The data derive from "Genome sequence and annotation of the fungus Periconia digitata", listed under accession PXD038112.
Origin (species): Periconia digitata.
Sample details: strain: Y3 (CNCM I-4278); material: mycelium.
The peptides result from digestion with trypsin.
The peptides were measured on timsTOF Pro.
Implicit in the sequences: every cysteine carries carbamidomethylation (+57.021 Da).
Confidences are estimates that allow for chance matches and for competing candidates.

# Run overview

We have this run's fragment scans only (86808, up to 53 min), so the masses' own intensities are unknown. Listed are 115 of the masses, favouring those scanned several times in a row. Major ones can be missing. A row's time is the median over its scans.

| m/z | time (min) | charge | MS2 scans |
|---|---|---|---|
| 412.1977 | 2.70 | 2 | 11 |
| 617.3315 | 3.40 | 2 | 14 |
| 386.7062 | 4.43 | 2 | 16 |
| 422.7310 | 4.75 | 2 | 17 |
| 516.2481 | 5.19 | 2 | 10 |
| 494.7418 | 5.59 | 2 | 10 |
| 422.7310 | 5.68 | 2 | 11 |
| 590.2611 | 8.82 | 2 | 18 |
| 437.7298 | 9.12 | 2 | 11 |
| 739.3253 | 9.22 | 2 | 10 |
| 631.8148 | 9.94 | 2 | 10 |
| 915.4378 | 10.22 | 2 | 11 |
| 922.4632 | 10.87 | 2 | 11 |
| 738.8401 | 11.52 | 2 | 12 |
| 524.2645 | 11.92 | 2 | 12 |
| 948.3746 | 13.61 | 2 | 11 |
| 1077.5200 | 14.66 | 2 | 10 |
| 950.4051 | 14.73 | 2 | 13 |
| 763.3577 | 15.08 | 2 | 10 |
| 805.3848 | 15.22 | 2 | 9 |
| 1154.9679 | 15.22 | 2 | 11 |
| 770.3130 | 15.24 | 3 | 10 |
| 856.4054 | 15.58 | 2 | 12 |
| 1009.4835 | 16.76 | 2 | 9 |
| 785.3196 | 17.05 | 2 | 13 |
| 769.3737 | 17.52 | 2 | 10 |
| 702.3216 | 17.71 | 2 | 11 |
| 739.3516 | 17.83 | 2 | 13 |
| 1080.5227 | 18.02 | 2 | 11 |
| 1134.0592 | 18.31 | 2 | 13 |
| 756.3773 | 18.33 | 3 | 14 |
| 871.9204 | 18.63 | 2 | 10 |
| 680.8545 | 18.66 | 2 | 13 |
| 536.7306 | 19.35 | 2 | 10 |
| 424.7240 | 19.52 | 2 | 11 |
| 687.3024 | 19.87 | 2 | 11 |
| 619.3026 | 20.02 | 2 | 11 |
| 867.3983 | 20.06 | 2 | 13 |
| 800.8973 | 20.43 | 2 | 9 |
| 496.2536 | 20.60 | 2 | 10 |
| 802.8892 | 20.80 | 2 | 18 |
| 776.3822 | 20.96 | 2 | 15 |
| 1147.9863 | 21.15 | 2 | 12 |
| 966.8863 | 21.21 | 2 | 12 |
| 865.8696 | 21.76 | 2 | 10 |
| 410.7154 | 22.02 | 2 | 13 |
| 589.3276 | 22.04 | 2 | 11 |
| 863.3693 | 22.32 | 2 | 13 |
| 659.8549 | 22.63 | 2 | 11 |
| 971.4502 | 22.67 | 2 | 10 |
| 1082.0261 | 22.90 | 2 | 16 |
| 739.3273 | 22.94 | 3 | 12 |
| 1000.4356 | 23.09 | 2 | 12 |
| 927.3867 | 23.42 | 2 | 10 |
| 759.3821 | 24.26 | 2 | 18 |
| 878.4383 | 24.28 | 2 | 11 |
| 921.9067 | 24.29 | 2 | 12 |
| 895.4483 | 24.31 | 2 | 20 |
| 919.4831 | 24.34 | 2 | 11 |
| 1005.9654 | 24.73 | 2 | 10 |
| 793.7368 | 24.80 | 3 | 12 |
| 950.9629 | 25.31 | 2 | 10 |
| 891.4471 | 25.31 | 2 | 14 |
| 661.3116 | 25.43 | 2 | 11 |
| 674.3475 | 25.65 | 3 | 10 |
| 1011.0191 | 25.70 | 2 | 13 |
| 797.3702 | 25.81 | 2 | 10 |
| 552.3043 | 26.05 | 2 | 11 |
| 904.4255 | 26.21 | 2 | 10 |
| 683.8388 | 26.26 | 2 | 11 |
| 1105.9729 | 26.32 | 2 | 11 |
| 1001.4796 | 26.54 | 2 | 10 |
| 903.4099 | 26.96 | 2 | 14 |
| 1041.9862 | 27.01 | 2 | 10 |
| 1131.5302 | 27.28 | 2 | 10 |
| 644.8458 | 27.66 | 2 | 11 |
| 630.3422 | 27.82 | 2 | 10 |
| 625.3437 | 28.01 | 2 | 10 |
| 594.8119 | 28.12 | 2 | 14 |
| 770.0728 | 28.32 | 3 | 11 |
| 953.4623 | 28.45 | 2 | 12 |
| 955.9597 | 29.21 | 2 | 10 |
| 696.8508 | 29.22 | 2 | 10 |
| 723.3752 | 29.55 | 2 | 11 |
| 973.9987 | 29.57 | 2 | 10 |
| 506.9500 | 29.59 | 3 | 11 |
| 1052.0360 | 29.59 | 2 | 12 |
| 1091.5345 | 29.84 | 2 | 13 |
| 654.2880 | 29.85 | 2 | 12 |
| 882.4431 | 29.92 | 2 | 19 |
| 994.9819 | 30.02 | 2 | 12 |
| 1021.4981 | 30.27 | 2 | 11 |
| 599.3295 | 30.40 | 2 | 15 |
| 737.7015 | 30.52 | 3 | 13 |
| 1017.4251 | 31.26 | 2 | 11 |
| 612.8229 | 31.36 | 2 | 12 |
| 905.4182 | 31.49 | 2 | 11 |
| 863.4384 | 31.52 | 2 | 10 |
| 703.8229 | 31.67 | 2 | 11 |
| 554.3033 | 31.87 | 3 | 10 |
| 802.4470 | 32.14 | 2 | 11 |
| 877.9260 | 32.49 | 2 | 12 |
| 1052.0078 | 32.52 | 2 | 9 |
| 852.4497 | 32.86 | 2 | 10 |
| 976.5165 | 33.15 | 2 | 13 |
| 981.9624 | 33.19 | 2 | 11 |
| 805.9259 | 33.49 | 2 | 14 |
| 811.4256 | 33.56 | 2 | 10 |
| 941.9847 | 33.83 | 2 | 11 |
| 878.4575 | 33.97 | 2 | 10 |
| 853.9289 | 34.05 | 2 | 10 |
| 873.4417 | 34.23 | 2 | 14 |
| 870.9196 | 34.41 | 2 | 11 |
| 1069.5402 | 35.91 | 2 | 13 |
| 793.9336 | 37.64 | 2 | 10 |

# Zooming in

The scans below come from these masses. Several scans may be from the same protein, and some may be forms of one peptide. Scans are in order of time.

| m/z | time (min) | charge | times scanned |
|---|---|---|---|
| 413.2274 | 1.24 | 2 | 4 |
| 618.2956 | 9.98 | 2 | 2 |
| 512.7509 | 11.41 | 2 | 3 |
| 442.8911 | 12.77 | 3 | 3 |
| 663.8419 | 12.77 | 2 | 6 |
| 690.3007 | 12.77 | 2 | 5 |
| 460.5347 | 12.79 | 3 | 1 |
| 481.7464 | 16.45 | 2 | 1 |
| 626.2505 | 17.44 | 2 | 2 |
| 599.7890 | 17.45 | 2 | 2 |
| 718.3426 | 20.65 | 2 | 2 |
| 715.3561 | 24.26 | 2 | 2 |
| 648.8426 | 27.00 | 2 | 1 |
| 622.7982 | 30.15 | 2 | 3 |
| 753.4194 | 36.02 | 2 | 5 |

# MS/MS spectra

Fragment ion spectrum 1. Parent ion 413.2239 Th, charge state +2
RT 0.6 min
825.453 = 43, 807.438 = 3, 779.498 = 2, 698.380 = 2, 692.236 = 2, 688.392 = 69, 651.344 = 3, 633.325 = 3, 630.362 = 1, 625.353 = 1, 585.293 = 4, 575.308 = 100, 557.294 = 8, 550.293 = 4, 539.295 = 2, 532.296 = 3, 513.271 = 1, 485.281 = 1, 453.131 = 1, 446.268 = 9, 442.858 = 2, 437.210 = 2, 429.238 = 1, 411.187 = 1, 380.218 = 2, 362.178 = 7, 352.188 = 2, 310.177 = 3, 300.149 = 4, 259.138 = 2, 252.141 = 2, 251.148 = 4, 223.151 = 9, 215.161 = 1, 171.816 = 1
Putative peptide: HIEGITR
Match confidence: strong, 90%
Not ruled out: nothing close
From: Nascent polypeptide-associated complex subunit alpha (PDIGIT_LOCUS1399, A0A9W4XDZ3)
Fragment ions: 223.151 [a2], 251.148 [b2], 259.138 [y2-NH3], 362.178 [b3-H2O], 429.238 [y4-NH3], 437.210 [b4], 446.268 [y4], 550.293 [b5], 557.294 [y5-H2O], 575.308 [y5], 633.325 [b6-H2O], 651.344 [b6], 688.392 [y6], 825.453 [parent]

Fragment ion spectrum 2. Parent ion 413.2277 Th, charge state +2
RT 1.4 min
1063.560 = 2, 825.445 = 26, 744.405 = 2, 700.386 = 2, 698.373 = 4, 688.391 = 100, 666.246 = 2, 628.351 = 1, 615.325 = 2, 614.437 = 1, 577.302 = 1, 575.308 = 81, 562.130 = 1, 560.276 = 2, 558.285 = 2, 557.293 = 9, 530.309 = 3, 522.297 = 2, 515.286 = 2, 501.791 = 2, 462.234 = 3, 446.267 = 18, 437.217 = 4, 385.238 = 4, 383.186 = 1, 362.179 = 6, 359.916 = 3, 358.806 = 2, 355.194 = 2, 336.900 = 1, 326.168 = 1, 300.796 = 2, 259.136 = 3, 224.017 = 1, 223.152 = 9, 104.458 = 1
Same precursor as scan 1. Recurring here: scan 1's b4, y4, y5 and y6.
Putative peptide: HIEGITR
Match confidence: very strong, 98%
Not ruled out: nothing close
From: Nascent polypeptide-associated complex subunit alpha (PDIGIT_LOCUS1399, A0A9W4XDZ3)
Fragment ions: 223.152 [a2], 259.136 [y2-NH3], 362.179 [b3-H2O], 437.217 [b4], 446.267 [y4], 558.285 [y5-NH3], 575.308 [y5], 688.391 [y6]

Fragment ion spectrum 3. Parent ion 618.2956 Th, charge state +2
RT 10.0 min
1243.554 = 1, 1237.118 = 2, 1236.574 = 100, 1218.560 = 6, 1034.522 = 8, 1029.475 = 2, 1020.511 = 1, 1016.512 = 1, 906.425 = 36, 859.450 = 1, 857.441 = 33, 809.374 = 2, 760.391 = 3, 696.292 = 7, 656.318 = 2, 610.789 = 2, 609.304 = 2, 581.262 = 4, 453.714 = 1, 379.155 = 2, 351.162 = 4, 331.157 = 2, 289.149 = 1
Putative peptide: GTGYPGGGAAASAAK
Match confidence: weak, 60%
Not ruled out: nothing close
From: Tyrosine--tRNA ligase (PDIGIT_LOCUS8394, A0A9W4XKI3), if the peptide is right
Fragment ions: 379.155 [b4], 609.304 [parent-H2O++], 760.391 [y10], 857.441 [y11], 1020.511 [y12]

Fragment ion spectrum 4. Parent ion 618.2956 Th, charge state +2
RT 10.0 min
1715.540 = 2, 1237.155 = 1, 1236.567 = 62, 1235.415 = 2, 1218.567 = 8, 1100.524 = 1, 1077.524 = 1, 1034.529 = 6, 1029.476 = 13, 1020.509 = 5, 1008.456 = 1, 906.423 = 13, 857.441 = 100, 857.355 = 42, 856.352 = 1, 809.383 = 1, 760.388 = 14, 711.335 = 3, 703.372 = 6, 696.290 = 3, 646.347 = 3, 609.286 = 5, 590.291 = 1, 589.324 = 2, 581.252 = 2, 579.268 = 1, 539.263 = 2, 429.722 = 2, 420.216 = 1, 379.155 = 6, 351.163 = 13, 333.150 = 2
Putative peptide: GTGYPGGGAAASAAK
Match confidence: very strong, 99%
Not ruled out: nothing close
From: Tyrosine--tRNA ligase (PDIGIT_LOCUS8394, A0A9W4XKI3)
Fragment ions: 351.163 [a4], 379.155 [b4], 420.216 [y11-H2O++], 539.263 [y13++], 589.324 [y7], 609.286 [parent-H2O++], 646.347 [y8], 703.372 [y9], 760.388 [y10], 857.441 [y11], 1020.509 [y12], 1077.524 [y13]

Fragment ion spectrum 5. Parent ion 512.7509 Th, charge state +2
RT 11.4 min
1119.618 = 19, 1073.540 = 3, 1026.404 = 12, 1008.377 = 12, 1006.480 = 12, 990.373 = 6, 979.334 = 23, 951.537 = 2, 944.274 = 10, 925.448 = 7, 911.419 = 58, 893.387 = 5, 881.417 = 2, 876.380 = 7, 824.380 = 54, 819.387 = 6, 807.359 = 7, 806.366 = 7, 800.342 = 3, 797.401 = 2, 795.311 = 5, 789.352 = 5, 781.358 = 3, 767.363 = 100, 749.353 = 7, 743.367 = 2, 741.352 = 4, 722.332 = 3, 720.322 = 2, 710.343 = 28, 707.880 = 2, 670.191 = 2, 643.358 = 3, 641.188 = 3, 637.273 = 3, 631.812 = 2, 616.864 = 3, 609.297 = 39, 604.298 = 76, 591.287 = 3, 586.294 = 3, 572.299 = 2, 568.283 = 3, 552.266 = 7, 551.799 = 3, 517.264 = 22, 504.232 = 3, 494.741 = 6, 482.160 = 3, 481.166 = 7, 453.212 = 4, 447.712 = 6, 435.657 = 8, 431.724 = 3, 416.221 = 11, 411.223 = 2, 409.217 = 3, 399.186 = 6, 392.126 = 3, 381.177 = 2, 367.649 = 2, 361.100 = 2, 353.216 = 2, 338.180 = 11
Putative peptide: LSNTGVDYR
Match confidence: strong, 95%
Not ruled out: nothing close
From: DC-UbP/UBTD2 N-terminal domain-containing protein (PDIGIT_LOCUS1096, A0A9W4U293)
Fragment ions: 338.180 [y2], 399.186 [b4-NH3], 416.221 [b4], 453.212 [y3], 572.299 [b6], 591.287 [y5-H2O], 609.297 [y5], 710.343 [y6], 806.366 [y7-H2O], 807.359 [y7-NH3], 824.380 [y7], 911.419 [y8]

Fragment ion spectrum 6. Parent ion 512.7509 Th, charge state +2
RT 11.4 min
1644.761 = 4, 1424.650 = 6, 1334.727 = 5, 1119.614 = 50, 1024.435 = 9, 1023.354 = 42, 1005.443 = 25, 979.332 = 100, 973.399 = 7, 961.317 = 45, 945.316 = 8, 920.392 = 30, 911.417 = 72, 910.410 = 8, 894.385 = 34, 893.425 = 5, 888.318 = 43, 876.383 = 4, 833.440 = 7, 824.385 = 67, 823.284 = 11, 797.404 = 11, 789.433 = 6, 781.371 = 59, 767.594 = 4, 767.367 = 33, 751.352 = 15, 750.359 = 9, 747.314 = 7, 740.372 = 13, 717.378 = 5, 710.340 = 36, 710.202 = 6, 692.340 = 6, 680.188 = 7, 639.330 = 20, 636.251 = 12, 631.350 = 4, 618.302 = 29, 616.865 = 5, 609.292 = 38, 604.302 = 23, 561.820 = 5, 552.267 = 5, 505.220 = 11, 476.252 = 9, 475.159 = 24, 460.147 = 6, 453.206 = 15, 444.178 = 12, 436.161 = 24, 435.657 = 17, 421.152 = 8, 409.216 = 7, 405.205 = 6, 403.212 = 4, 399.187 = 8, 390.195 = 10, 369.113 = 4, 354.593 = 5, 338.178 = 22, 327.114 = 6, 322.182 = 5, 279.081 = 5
Same precursor as scan 5 and at about the same time. The peaks in common include scan 5's y2, y3, y5, y6, y7 and y8.
Putative peptide: LSNTGVDYR
Match confidence: very strong, 99%
Not ruled out: nothing close
From: DC-UbP/UBTD2 N-terminal domain-containing protein (PDIGIT_LOCUS1096, A0A9W4U293)
Fragment ions: 338.178 [y2], 399.187 [b4-NH3], 453.206 [y3], 552.267 [y4], 609.292 [y5], 692.340 [y6-H2O], 710.340 [y6], 824.385 [y7], 894.385 [y8-NH3], 911.417 [y8]

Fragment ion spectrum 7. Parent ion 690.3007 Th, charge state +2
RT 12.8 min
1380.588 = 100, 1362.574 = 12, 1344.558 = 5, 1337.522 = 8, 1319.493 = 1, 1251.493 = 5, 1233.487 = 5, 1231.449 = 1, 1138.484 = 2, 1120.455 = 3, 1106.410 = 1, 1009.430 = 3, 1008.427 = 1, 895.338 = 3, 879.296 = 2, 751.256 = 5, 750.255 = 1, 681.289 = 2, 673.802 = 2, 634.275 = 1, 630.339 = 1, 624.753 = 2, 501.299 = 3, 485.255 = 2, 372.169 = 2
Putative peptide: IEELPDEPEKK, carrying an iron(III) ion in place of three protons (+52.911 Da) at an undetermined site
Match confidence: weak, 40%
Not ruled out: nothing close
From: Nascent polypeptide-associated complex subunit alpha (PDIGIT_LOCUS1399, A0A9W4XDZ3), if the peptide is right
Fragment ions: 485.255 [b4], 501.299 [y4], 624.753 [y10-H2O++], 630.339 [y5], 681.289 [parent-H2O++], 750.255 [b6], 879.296 [b7], 895.338 [y7], 1008.427 [y8], 1120.455 [y9-NH3], 1233.487 [b10]

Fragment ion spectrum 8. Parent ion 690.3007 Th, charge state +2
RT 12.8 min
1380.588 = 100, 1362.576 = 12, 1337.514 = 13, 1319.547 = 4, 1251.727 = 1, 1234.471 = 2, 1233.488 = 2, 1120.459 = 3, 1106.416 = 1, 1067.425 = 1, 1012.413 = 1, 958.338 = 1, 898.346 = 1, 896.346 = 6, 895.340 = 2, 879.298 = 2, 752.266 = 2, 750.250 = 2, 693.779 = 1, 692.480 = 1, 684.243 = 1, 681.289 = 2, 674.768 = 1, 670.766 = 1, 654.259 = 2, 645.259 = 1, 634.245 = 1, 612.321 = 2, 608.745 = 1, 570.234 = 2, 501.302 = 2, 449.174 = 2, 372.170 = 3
Putative peptide: IEELPDEPEKK and an iron(III) ion in place of three protons (+52.911 Da), position not fixed by the fragments
Match confidence: weak, 40%
Not ruled out: nothing close
From: Nascent polypeptide-associated complex subunit alpha (PDIGIT_LOCUS1399, A0A9W4XDZ3), if the peptide is right
Fragment ions: 372.170 [b3], 501.302 [y4], 681.289 [parent-H2O++], 750.250 [b6], 879.298 [b7], 895.340 [y7], 958.338 [b8-H2O], 1233.488 [b10]

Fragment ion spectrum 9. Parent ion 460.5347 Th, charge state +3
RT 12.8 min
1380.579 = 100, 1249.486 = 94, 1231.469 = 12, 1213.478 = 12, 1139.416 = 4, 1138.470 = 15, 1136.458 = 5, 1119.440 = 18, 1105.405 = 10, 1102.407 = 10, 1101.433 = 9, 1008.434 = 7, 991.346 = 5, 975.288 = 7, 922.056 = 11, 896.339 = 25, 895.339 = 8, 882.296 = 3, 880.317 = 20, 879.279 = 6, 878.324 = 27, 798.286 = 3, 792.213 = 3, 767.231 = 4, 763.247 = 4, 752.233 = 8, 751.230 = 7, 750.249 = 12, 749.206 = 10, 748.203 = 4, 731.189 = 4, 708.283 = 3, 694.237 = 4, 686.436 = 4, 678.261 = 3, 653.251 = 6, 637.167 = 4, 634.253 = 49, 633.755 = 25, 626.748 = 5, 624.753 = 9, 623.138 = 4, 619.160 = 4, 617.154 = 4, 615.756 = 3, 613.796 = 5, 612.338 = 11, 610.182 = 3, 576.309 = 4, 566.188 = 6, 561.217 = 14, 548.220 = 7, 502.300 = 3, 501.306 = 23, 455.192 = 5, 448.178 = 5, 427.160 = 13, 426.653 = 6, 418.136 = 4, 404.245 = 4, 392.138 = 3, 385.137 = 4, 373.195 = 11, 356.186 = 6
Putative peptide: IEELPDEPEKK with an iron(III) ion in place of three protons (+52.911 Da) (unlocalised)
Match confidence: strong, 90%
Not ruled out: nothing close
From: Nascent polypeptide-associated complex subunit alpha (PDIGIT_LOCUS1399, A0A9W4XDZ3)
Fragment ions: 404.245 [y3], 448.178 [y7++], 501.306 [y4], 612.338 [y5-H2O], 624.753 [y10-H2O++], 633.755 [y10++], 750.249 [b6], 798.286 [y6], 878.324 [y7-NH3], 879.279 [b7], 895.339 [y7], 1008.434 [y8], 1105.405 [b9], 1119.440 [y9-H2O], 1249.486 [y10-NH3]

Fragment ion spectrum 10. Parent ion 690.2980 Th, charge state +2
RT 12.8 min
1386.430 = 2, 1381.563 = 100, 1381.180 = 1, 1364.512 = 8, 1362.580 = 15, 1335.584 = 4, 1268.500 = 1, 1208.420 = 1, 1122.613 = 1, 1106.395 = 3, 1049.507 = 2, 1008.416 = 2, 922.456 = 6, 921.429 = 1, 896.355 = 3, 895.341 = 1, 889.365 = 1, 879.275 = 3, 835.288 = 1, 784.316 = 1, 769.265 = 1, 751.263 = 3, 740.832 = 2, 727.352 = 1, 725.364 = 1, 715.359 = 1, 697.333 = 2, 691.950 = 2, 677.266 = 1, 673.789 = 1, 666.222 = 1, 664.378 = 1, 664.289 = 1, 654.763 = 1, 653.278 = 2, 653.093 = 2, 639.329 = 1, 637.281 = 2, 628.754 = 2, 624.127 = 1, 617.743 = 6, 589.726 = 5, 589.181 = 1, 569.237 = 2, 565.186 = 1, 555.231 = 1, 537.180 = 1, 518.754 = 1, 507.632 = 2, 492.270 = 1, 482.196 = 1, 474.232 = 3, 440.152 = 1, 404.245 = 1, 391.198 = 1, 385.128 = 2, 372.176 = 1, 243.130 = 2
Putative peptide: IEELPDEPEKK plus an iron(III) ion in place of three protons (+52.911 Da), site not determined
Match confidence: weak, 40%
Not ruled out: nothing close
From: Nascent polypeptide-associated complex subunit alpha (PDIGIT_LOCUS1399, A0A9W4XDZ3), if the peptide is right
Fragment ions: 243.130 [b2], 372.176 [b3], 404.245 [y3], 569.237 [y9++], 666.222 [y5-NH3], 697.333 [b6], 895.341 [y7], 1008.416 [y8]

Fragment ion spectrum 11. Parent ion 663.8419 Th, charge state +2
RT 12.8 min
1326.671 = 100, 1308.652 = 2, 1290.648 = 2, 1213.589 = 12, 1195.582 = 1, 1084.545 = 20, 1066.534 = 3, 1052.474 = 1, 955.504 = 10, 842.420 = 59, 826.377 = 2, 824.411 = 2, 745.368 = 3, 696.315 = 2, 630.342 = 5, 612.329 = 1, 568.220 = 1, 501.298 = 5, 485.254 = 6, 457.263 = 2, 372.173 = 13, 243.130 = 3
Compared with scan 9, this peptide measures about 52.91 Da lighter. The peaks in common include scan 9's y4. Moved by the same mass: scan 9's b7 to 826.377, b9 to 1052.474, y6 to 745.368, y7 to 842.420, y8 to 955.504.
Putative peptide: IEELPDEPEKK
Match confidence: very strong, 99%
Not ruled out: nothing close
From: Nascent polypeptide-associated complex subunit alpha (PDIGIT_LOCUS1399, A0A9W4XDZ3)
Fragment ions: 243.130 [b2], 372.173 [b3], 457.263 [a4], 485.254 [b4], 501.298 [y4], 568.220 [internal PDEPE], 612.329 [y5-H2O], 630.342 [y5], 696.315 [internal PDEPEK], 745.368 [y6], 824.411 [y7-H2O], 826.377 [b7], 842.420 [y7], 955.504 [y8], 1052.474 [b9], 1066.534 [y9-H2O], 1084.545 [y9], 1195.582 [y10-H2O], 1213.589 [y10], 1326.671 [parent]

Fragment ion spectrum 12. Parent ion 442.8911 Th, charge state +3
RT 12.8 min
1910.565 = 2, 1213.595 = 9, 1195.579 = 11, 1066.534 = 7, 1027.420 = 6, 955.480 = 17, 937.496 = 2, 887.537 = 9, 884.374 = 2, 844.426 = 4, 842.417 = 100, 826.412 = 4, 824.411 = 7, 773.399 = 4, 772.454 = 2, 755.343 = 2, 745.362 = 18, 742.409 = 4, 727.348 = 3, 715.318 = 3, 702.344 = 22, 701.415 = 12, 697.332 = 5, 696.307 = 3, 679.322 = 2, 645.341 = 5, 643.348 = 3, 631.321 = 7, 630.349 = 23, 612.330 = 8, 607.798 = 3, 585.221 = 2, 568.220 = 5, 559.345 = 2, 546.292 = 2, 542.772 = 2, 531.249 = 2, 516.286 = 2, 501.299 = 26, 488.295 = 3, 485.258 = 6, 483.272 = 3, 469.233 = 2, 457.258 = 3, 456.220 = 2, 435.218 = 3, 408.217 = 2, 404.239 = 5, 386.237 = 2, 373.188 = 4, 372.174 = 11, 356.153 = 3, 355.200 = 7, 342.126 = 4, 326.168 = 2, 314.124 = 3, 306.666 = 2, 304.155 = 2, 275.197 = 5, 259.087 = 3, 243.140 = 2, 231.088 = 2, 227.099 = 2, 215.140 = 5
The same neutral mass as scan 11, at another charge and at about the same time. The peaks in common include that scan's b3, b4, y4, y5, y6, y7 and y10.
Putative peptide: IEELPDEPEKK
Match confidence: very strong, 99%
Not ruled out: nothing close
From: Nascent polypeptide-associated complex subunit alpha (PDIGIT_LOCUS1399, A0A9W4XDZ3)
Fragment ions: 215.140 [a2], 227.099 [internal EP], 306.666 [y5-H2O++], 326.168 [internal LPD], 342.126 [internal PDE], 372.174 [b3], 373.188 [y6++], 386.237 [y3-H2O], 485.258 [b4], 501.299 [y4], 542.772 [y9++], 568.220 [internal PDEPE], 612.330 [y5-H2O], 630.349 [y5], 679.322 [b6-H2O], 697.332 [b6], 727.348 [y6-H2O], 745.362 [y6], 824.411 [y7-H2O], 842.417 [y7], 937.496 [y8-H2O], 1066.534 [y9-H2O], 1195.579 [y10-H2O], 1213.595 [y10]

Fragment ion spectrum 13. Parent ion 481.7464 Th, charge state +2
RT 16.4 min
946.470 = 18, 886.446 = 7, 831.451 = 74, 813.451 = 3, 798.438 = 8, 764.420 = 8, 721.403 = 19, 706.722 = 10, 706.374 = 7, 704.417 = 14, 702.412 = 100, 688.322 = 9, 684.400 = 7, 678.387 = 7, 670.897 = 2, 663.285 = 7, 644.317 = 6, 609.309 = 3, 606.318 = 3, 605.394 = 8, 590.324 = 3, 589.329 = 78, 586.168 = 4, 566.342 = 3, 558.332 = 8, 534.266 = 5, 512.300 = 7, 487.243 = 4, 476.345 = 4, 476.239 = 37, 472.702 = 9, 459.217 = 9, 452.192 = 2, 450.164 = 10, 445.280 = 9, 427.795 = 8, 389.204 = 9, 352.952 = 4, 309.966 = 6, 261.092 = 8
Putative peptide: MELLSGGQK
Match confidence: very strong, 99%
Not ruled out: nothing close
From: ABC transporter domain-containing protein (PDIGIT_LOCUS577, A0A9W4U217)
Fragment ions: 261.092 [b2], 459.217 [y5-NH3], 476.239 [y5], 589.329 [y6], 684.400 [y7-H2O], 688.322 [b7], 702.412 [y7], 813.451 [y8-H2O], 831.451 [y8]

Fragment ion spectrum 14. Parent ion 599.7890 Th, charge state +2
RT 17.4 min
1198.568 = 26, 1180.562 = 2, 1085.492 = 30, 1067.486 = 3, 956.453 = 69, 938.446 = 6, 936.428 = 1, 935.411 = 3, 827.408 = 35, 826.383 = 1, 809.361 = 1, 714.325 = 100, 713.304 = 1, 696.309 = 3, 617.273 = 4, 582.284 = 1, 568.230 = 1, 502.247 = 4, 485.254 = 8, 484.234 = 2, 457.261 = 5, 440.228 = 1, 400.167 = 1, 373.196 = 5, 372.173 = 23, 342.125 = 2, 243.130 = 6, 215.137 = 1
Relative to scan 12, the neutral mass is about 128.09 Da lighter. The peaks in common include that scan's b3 and b4. Shifted by that mass: scan 12's y6 to 617.273 (y5 here), y7 to 714.325 (y6 here), y10 to 1085.492 (y9 here).
Putative peptide: IEELPDEPEK
Match confidence: very strong, 99%
Not ruled out: nothing close
From: Nascent polypeptide-associated complex subunit alpha (PDIGIT_LOCUS1399, A0A9W4XDZ3)
Fragment ions: 215.137 [a2], 243.130 [b2], 342.125 [internal PDE], 372.173 [b3], 457.261 [a4], 484.234 [y4-H2O], 485.254 [b4], 502.247 [y4], 617.273 [y5], 696.309 [y6-H2O], 714.325 [y6], 826.383 [b7], 827.408 [y7], 938.446 [y8-H2O], 956.453 [y8], 1067.486 [y9-H2O], 1085.492 [y9], 1198.568 [parent]

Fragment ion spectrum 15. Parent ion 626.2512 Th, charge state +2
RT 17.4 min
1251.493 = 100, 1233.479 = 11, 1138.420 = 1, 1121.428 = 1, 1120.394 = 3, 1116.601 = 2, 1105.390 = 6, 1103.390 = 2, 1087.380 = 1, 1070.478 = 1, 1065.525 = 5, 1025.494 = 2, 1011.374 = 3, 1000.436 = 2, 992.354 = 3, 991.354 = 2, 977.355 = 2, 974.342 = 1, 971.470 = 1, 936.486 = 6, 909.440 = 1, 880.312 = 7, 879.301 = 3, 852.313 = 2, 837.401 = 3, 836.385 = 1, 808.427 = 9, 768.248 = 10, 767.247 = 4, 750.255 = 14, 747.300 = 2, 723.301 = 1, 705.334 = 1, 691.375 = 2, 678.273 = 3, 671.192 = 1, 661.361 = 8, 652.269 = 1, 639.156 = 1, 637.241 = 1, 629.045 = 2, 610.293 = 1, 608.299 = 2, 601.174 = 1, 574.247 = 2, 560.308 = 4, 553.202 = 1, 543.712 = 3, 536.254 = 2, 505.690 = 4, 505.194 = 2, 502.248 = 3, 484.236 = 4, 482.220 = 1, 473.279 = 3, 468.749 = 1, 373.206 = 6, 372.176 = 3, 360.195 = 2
Compared with scan 14, the neutral mass is about 52.92 Da heavier. The peaks in common include that scan's b3 and y4. Shifted by that mass: scan 14's b7 to 879.301, y6 to 767.247, y7 to 880.312, y9 to 1138.420.
Putative peptide: IEELPDEPEK and an iron(III) ion in place of three protons (+52.911 Da), position not fixed by the fragments
Match confidence: strong, 90%
Not ruled out: nothing close
From: Nascent polypeptide-associated complex subunit alpha (PDIGIT_LOCUS1399, A0A9W4XDZ3)
Fragment ions: 372.176 [b3], 373.206 [y3], 484.236 [y4-H2O], 502.248 [y4], 505.194 [y8++], 750.255 [b6], 767.247 [y6], 879.301 [b7], 880.312 [y7], 991.354 [y8-H2O], 992.354 [y8-NH3], 1087.380 [b9-H2O], 1105.390 [b9], 1120.394 [y9-H2O], 1138.420 [y9], 1251.493 [parent]

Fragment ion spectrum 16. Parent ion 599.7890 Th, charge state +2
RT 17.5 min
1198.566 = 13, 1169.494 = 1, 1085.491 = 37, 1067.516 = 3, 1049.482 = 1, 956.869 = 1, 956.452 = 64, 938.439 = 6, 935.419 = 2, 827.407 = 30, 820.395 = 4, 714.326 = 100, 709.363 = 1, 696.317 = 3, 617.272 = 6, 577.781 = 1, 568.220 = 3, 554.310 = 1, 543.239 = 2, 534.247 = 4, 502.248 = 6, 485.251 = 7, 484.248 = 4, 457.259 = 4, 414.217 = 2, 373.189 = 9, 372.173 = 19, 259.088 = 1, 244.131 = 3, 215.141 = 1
The same precursor as scan 14 and at about the same time. Recurring here: scan 14's b3, b4, y4, y5, y6, y7, y8 and y9.
Putative peptide: IEELPDEPEK
Match confidence: very strong, 99%
Not ruled out: nothing close
From: Nascent polypeptide-associated complex subunit alpha (PDIGIT_LOCUS1399, A0A9W4XDZ3)
Fragment ions: 215.141 [a2], 259.088 [internal EE], 372.173 [b3], 457.259 [a4], 485.251 [b4], 502.248 [y4], 534.247 [y9-H2O++], 568.220 [internal PDEPE], 617.272 [y5], 696.317 [y6-H2O], 714.326 [y6], 827.407 [y7], 938.439 [y8-H2O], 956.452 [y8], 1085.491 [y9], 1198.566 [parent]

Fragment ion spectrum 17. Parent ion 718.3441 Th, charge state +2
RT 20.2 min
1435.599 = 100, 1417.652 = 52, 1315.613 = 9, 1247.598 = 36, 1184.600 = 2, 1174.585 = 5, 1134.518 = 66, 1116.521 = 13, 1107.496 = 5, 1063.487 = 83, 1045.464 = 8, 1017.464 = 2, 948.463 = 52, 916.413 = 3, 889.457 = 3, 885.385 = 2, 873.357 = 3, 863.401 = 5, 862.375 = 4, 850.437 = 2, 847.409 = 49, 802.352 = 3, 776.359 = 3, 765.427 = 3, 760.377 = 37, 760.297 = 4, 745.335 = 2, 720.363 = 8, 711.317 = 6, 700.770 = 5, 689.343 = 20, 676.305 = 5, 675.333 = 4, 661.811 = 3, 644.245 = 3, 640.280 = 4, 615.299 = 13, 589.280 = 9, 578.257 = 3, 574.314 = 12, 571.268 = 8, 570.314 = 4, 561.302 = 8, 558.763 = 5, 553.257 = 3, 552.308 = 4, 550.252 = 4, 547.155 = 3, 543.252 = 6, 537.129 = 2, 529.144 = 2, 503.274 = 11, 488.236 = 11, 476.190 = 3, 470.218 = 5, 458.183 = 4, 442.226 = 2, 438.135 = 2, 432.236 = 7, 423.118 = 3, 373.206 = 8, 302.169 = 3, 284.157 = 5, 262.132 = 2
Putative peptide: STLADTSADAAGLDK
Match confidence: very strong, 99%
Not ruled out: nothing close
From: ABC transporter domain-containing protein (PDIGIT_LOCUS577, A0A9W4U217)
Fragment ions: 284.157 [b3-H2O], 302.169 [b3], 373.206 [b4], 432.236 [y4], 470.218 [b5-H2O], 488.236 [b5], 503.274 [y5], 558.763 [y12-H2O++], 571.268 [b6-H2O], 574.314 [y6], 589.280 [b6], 615.299 [y13-H2O++], 676.305 [b7], 689.343 [y7], 760.377 [y8], 847.409 [y9], 862.375 [b9], 948.463 [y10], 1045.464 [y11-H2O], 1063.487 [y11], 1116.521 [y12-H2O], 1134.518 [y12], 1247.598 [y13]

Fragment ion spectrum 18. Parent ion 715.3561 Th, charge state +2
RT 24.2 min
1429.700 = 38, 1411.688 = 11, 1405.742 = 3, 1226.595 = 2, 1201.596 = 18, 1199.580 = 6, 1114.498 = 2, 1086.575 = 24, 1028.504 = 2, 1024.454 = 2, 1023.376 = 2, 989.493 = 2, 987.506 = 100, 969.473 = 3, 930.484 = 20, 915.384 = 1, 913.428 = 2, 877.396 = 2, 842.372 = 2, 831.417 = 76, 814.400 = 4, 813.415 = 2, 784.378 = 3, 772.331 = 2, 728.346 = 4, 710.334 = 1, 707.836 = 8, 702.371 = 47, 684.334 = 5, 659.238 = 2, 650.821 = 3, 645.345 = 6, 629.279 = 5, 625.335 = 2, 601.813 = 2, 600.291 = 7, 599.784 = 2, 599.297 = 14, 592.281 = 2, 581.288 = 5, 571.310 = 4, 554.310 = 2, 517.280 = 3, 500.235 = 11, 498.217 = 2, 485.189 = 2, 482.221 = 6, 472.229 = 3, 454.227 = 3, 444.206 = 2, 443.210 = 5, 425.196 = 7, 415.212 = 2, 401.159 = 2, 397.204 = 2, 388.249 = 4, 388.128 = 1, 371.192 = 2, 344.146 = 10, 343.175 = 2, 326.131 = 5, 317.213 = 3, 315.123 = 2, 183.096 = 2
Putative peptide: EVDVGVEGGAEALGK
Match confidence: very strong, 99%
Not ruled out: nothing close
From: Tyrosine--tRNA ligase (PDIGIT_LOCUS8394, A0A9W4XKI3)
Fragment ions: 317.213 [y3], 326.131 [b3-H2O], 343.175 [y8-NH3++], 344.146 [b3], 371.192 [internal VDVG], 388.249 [y4], 425.196 [b4-H2O], 443.210 [b4], 482.221 [b5-H2O], 500.235 [b5], 571.310 [y6-NH3], 581.288 [b6-H2O], 599.297 [b6], 645.345 [y7], 702.371 [y8], 710.334 [b7-H2O], 728.346 [b7], 813.415 [y9-H2O], 814.400 [y9-NH3], 831.417 [y9], 842.372 [b9], 913.428 [b10], 930.484 [y10], 987.506 [y11], 1024.454 [b11-H2O], 1086.575 [y12], 1201.596 [y13], 1226.595 [b13]

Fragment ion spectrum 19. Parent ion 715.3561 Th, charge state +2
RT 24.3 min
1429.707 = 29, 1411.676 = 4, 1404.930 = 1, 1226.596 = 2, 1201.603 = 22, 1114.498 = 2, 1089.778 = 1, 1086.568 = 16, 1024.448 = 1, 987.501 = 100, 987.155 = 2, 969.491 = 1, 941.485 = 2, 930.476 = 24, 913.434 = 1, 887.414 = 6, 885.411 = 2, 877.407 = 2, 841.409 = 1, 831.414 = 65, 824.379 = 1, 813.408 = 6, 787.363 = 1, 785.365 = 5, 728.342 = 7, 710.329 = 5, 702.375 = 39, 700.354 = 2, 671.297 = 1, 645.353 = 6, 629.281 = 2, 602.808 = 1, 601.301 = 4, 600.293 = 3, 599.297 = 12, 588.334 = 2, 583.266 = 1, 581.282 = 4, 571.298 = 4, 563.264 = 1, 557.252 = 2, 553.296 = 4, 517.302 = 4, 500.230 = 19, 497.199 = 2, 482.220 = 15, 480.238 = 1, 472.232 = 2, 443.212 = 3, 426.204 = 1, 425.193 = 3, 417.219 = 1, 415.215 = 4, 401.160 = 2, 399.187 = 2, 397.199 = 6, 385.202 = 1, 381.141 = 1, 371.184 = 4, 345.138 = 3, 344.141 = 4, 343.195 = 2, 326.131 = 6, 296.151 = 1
Same precursor as scan 18 and at about the same time. The peaks in common include that scan's b13, y7, y8, y9, y10, y11, y12 and y13.
Putative peptide: EVDVGVEGGAEALGK
Match confidence: very strong, 99%
Not ruled out: nothing close
From: Tyrosine--tRNA ligase (PDIGIT_LOCUS8394, A0A9W4XKI3)
Fragment ions: 326.131 [b3-H2O], 344.141 [b3], 415.215 [a4], 425.193 [b4-H2O], 443.212 [b4], 482.220 [b5-H2O], 500.230 [b5], 517.302 [y5], 571.298 [y6-NH3], 581.282 [b6-H2O], 588.334 [y6], 599.297 [b6], 601.301 [y13++], 645.353 [y7], 702.375 [y8], 710.329 [b7-H2O], 728.342 [b7], 785.365 [b8], 813.408 [y9-H2O], 824.379 [b9-H2O], 831.414 [y9], 913.434 [b10], 930.476 [y10], 969.491 [y11-H2O], 987.501 [y11], 1024.448 [b11-H2O], 1086.568 [y12], 1201.603 [y13], 1226.596 [b13], 1429.707 [parent]

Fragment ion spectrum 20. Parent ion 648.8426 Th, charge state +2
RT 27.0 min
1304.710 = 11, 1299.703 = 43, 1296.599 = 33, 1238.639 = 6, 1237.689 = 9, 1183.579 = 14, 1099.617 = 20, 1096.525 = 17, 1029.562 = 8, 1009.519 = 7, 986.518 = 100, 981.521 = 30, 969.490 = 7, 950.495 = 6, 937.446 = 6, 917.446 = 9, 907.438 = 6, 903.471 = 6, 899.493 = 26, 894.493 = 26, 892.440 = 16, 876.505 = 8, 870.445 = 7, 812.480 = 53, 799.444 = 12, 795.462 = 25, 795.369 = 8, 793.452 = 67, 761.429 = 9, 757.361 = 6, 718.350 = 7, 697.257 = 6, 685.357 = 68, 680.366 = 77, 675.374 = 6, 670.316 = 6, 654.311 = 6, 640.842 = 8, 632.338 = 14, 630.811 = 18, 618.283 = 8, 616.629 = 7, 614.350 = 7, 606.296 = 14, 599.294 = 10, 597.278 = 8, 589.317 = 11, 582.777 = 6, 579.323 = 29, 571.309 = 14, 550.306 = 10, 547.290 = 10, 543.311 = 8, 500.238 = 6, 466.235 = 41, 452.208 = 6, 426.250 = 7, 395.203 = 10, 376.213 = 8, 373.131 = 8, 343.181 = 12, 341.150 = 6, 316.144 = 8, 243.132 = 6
Putative peptide: LSDSTLTLAYGR
Match confidence: very strong, 99%
Not ruled out: nothing close
From: ABC transporter domain-containing protein (PDIGIT_LOCUS577, A0A9W4U217)
Fragment ions: 316.144 [b3], 395.203 [y3], 466.235 [y4], 579.323 [y5], 599.294 [b6-H2O], 680.366 [y6], 718.350 [b7], 793.452 [y7], 894.493 [y8], 981.521 [y9], 1183.579 [y11]

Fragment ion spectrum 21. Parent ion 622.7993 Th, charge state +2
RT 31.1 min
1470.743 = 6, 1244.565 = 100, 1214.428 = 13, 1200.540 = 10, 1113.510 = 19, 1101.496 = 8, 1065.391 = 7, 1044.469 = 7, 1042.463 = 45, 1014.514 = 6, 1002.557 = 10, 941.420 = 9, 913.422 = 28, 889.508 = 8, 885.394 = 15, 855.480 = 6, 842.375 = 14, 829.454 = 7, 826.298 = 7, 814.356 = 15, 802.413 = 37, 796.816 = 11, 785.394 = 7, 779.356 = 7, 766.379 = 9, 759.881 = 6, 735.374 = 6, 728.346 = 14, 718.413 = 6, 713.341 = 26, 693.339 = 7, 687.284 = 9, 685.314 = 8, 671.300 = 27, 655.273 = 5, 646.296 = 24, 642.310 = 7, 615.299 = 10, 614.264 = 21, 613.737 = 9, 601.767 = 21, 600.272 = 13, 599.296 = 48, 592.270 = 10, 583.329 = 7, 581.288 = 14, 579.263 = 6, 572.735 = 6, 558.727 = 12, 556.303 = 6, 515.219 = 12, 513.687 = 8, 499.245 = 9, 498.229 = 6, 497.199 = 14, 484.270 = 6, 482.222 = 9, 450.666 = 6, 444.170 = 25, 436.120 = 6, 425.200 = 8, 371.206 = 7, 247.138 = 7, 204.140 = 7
Compared with scan 18, the neutral mass is about 185.11 Da lighter. Recurring here: that scan's b6, b7, b9 and b10. Shifted by that mass: that scan's y9 to 646.296 (y7 here).
Putative peptide: EVDVGVEGGAEAL
Match confidence: very strong, 99%
Not ruled out: nothing close
From: Tyrosine--tRNA ligase (PDIGIT_LOCUS8394, A0A9W4XKI3)
Fragment ions: 425.200 [b4-H2O], 482.222 [b5-H2O], 499.245 [y6-H2O], 581.288 [b6-H2O], 599.296 [b6], 646.296 [y7], 728.346 [b7], 842.375 [b9], 913.422 [b10], 1042.463 [b11], 1113.510 [b12]

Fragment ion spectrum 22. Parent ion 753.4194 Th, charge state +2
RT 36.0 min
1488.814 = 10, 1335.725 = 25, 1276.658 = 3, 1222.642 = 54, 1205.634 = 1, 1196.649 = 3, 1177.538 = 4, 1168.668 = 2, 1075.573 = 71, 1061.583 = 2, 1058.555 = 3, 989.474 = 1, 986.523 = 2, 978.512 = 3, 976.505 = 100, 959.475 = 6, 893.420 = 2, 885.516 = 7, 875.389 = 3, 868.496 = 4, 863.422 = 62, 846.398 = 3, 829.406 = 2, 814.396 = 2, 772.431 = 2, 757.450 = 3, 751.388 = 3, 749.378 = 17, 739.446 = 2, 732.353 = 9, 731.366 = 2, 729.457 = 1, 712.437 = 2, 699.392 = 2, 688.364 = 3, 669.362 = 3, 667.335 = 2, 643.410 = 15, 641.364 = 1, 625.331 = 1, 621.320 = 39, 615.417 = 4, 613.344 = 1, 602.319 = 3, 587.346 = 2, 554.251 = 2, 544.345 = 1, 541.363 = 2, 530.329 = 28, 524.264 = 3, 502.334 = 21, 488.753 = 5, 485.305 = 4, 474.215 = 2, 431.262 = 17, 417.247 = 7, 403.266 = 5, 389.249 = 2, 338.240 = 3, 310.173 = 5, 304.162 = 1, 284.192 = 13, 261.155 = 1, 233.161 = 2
Putative peptide: GILFVINQPDVYK
Match confidence: very strong, 99%
Not ruled out: nothing close
From: Nascent polypeptide-associated complex subunit alpha (PDIGIT_LOCUS1399, A0A9W4XDZ3)
Fragment ions: 284.192 [b3], 310.173 [y2], 403.266 [a4], 431.262 [b4], 488.753 [y8++], 502.334 [a5], 524.264 [y4], 530.329 [b5], 615.417 [a6], 621.320 [y5], 643.410 [b6], 729.457 [a7], 731.366 [y6-H2O], 732.353 [y6-NH3], 739.446 [b7-H2O], 749.378 [y6], 757.450 [b7], 846.398 [y7-NH3], 863.422 [y7], 868.496 [b8-NH3], 885.516 [b8], 959.475 [y8-NH3], 976.505 [y8], 1058.555 [y9-NH3], 1075.573 [y9], 1168.668 [a11], 1196.649 [b11], 1205.634 [y10-NH3], 1222.642 [y10], 1335.725 [y11]

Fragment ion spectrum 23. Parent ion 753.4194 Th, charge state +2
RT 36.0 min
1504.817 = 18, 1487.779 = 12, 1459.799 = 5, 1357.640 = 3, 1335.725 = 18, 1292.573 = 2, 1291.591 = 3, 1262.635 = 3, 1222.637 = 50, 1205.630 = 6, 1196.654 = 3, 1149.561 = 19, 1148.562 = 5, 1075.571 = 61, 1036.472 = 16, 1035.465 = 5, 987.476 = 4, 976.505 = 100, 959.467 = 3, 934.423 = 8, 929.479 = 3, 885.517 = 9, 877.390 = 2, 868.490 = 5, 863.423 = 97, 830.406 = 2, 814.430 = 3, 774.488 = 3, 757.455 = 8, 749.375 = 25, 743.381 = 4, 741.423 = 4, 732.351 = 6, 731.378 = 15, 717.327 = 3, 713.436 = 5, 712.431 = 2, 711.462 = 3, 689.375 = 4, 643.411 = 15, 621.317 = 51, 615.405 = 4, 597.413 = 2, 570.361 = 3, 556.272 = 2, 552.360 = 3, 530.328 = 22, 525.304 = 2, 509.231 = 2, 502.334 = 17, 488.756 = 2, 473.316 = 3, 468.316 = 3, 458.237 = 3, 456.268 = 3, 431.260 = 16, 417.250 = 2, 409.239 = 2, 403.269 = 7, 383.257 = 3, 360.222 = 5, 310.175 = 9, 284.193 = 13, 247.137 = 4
Same precursor as scan 22 and at about the same time. The peaks in common include scan 22's y5, y6, y7, y8, y8++, y9, y10 and y11.
Putative peptide: GILFVINQPDVYK
Match confidence: very strong, 99%
Not ruled out: nothing close
From: Nascent polypeptide-associated complex subunit alpha (PDIGIT_LOCUS1399, A0A9W4XDZ3)
Fragment ions: 284.193 [b3], 310.175 [y2], 403.269 [a4], 409.239 [y3], 431.260 [b4], 488.756 [y8++], 502.334 [a5], 530.328 [b5], 621.317 [y5], 643.411 [b6], 731.378 [y6-H2O], 732.351 [y6-NH3], 749.375 [y6], 757.455 [b7], 863.423 [y7], 868.490 [b8-NH3], 885.517 [b8], 959.467 [y8-NH3], 976.505 [y8], 1075.571 [y9], 1196.654 [b11], 1205.630 [y10-NH3], 1222.637 [y10], 1335.725 [y11]

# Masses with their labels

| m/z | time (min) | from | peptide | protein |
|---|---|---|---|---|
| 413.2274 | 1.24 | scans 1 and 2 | HIEGITR | Nascent polypeptide-associated complex subunit alpha (A0A9W4XDZ3) |
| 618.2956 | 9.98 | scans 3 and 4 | GTGYPGGGAAASAAK | Tyrosine--tRNA ligase (A0A9W4XKI3) |
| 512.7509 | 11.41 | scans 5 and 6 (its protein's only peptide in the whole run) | LSNTGVDYR | DC-UbP/UBTD2 N-terminal domain-containing protein (A0A9W4U293) (rests on one peptide) |
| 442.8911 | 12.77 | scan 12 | IEELPDEPEKK | Nascent polypeptide-associated complex subunit alpha (A0A9W4XDZ3) |
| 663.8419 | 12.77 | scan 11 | IEELPDEPEKK | Nascent polypeptide-associated complex subunit alpha (A0A9W4XDZ3) |
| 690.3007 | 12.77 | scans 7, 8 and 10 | IEELPDEPEKK with an iron(III) ion in place of three protons (+52.911 Da); the site is not settled (only a guess) | Nascent polypeptide-associated complex subunit alpha (A0A9W4XDZ3), if the peptide is right |
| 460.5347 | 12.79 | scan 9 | IEELPDEPEKK plus an iron(III) ion in place of three protons (+52.911 Da), site not determined | Nascent polypeptide-associated complex subunit alpha (A0A9W4XDZ3) |
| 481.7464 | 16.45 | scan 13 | MELLSGGQK | ABC transporter domain-containing protein (A0A9W4U217) |
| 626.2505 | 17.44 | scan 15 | IEELPDEPEK plus an iron(III) ion in place of three protons (+52.911 Da), site not determined | Nascent polypeptide-associated complex subunit alpha (A0A9W4XDZ3) |
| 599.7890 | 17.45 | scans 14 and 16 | IEELPDEPEK | Nascent polypeptide-associated complex subunit alpha (A0A9W4XDZ3) |
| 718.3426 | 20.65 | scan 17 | STLADTSADAAGLDK | ABC transporter domain-containing protein (A0A9W4U217) |
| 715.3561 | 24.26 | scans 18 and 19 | EVDVGVEGGAEALGK | Tyrosine--tRNA ligase (A0A9W4XKI3) |
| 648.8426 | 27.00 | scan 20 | LSDSTLTLAYGR | ABC transporter domain-containing protein (A0A9W4U217) |
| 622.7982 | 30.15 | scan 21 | EVDVGVEGGAEAL | Tyrosine--tRNA ligase (A0A9W4XKI3) |
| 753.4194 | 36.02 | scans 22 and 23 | GILFVINQPDVYK | Nascent polypeptide-associated complex subunit alpha (A0A9W4XDZ3) |

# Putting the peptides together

- Scans 1, 2, 9, 11, 12, 14, 15, 16, 22 and 23: 4 peptides of Nascent polypeptide-associated complex subunit alpha (PDIGIT_LOCUS1399, A0A9W4XDZ3). These scans cover residues 6-16, 67-73 and 81-93 of its 209 residues. Scans 7, 8 and 10 may belong here too.
- Scans 4, 18, 19 and 21: 3 peptides of Tyrosine--tRNA ligase (PDIGIT_LOCUS8394, A0A9W4XKI3). These scans cover residues 413-427 and 446-460 of its 464 residues. Scan 3 may belong here too.
- Scans 13, 17 and 20: 3 peptides of ABC transporter domain-containing protein (PDIGIT_LOCUS577, A0A9W4U217). These scans cover residues 216-227, 306-320 and 649-657 of its 756 residues.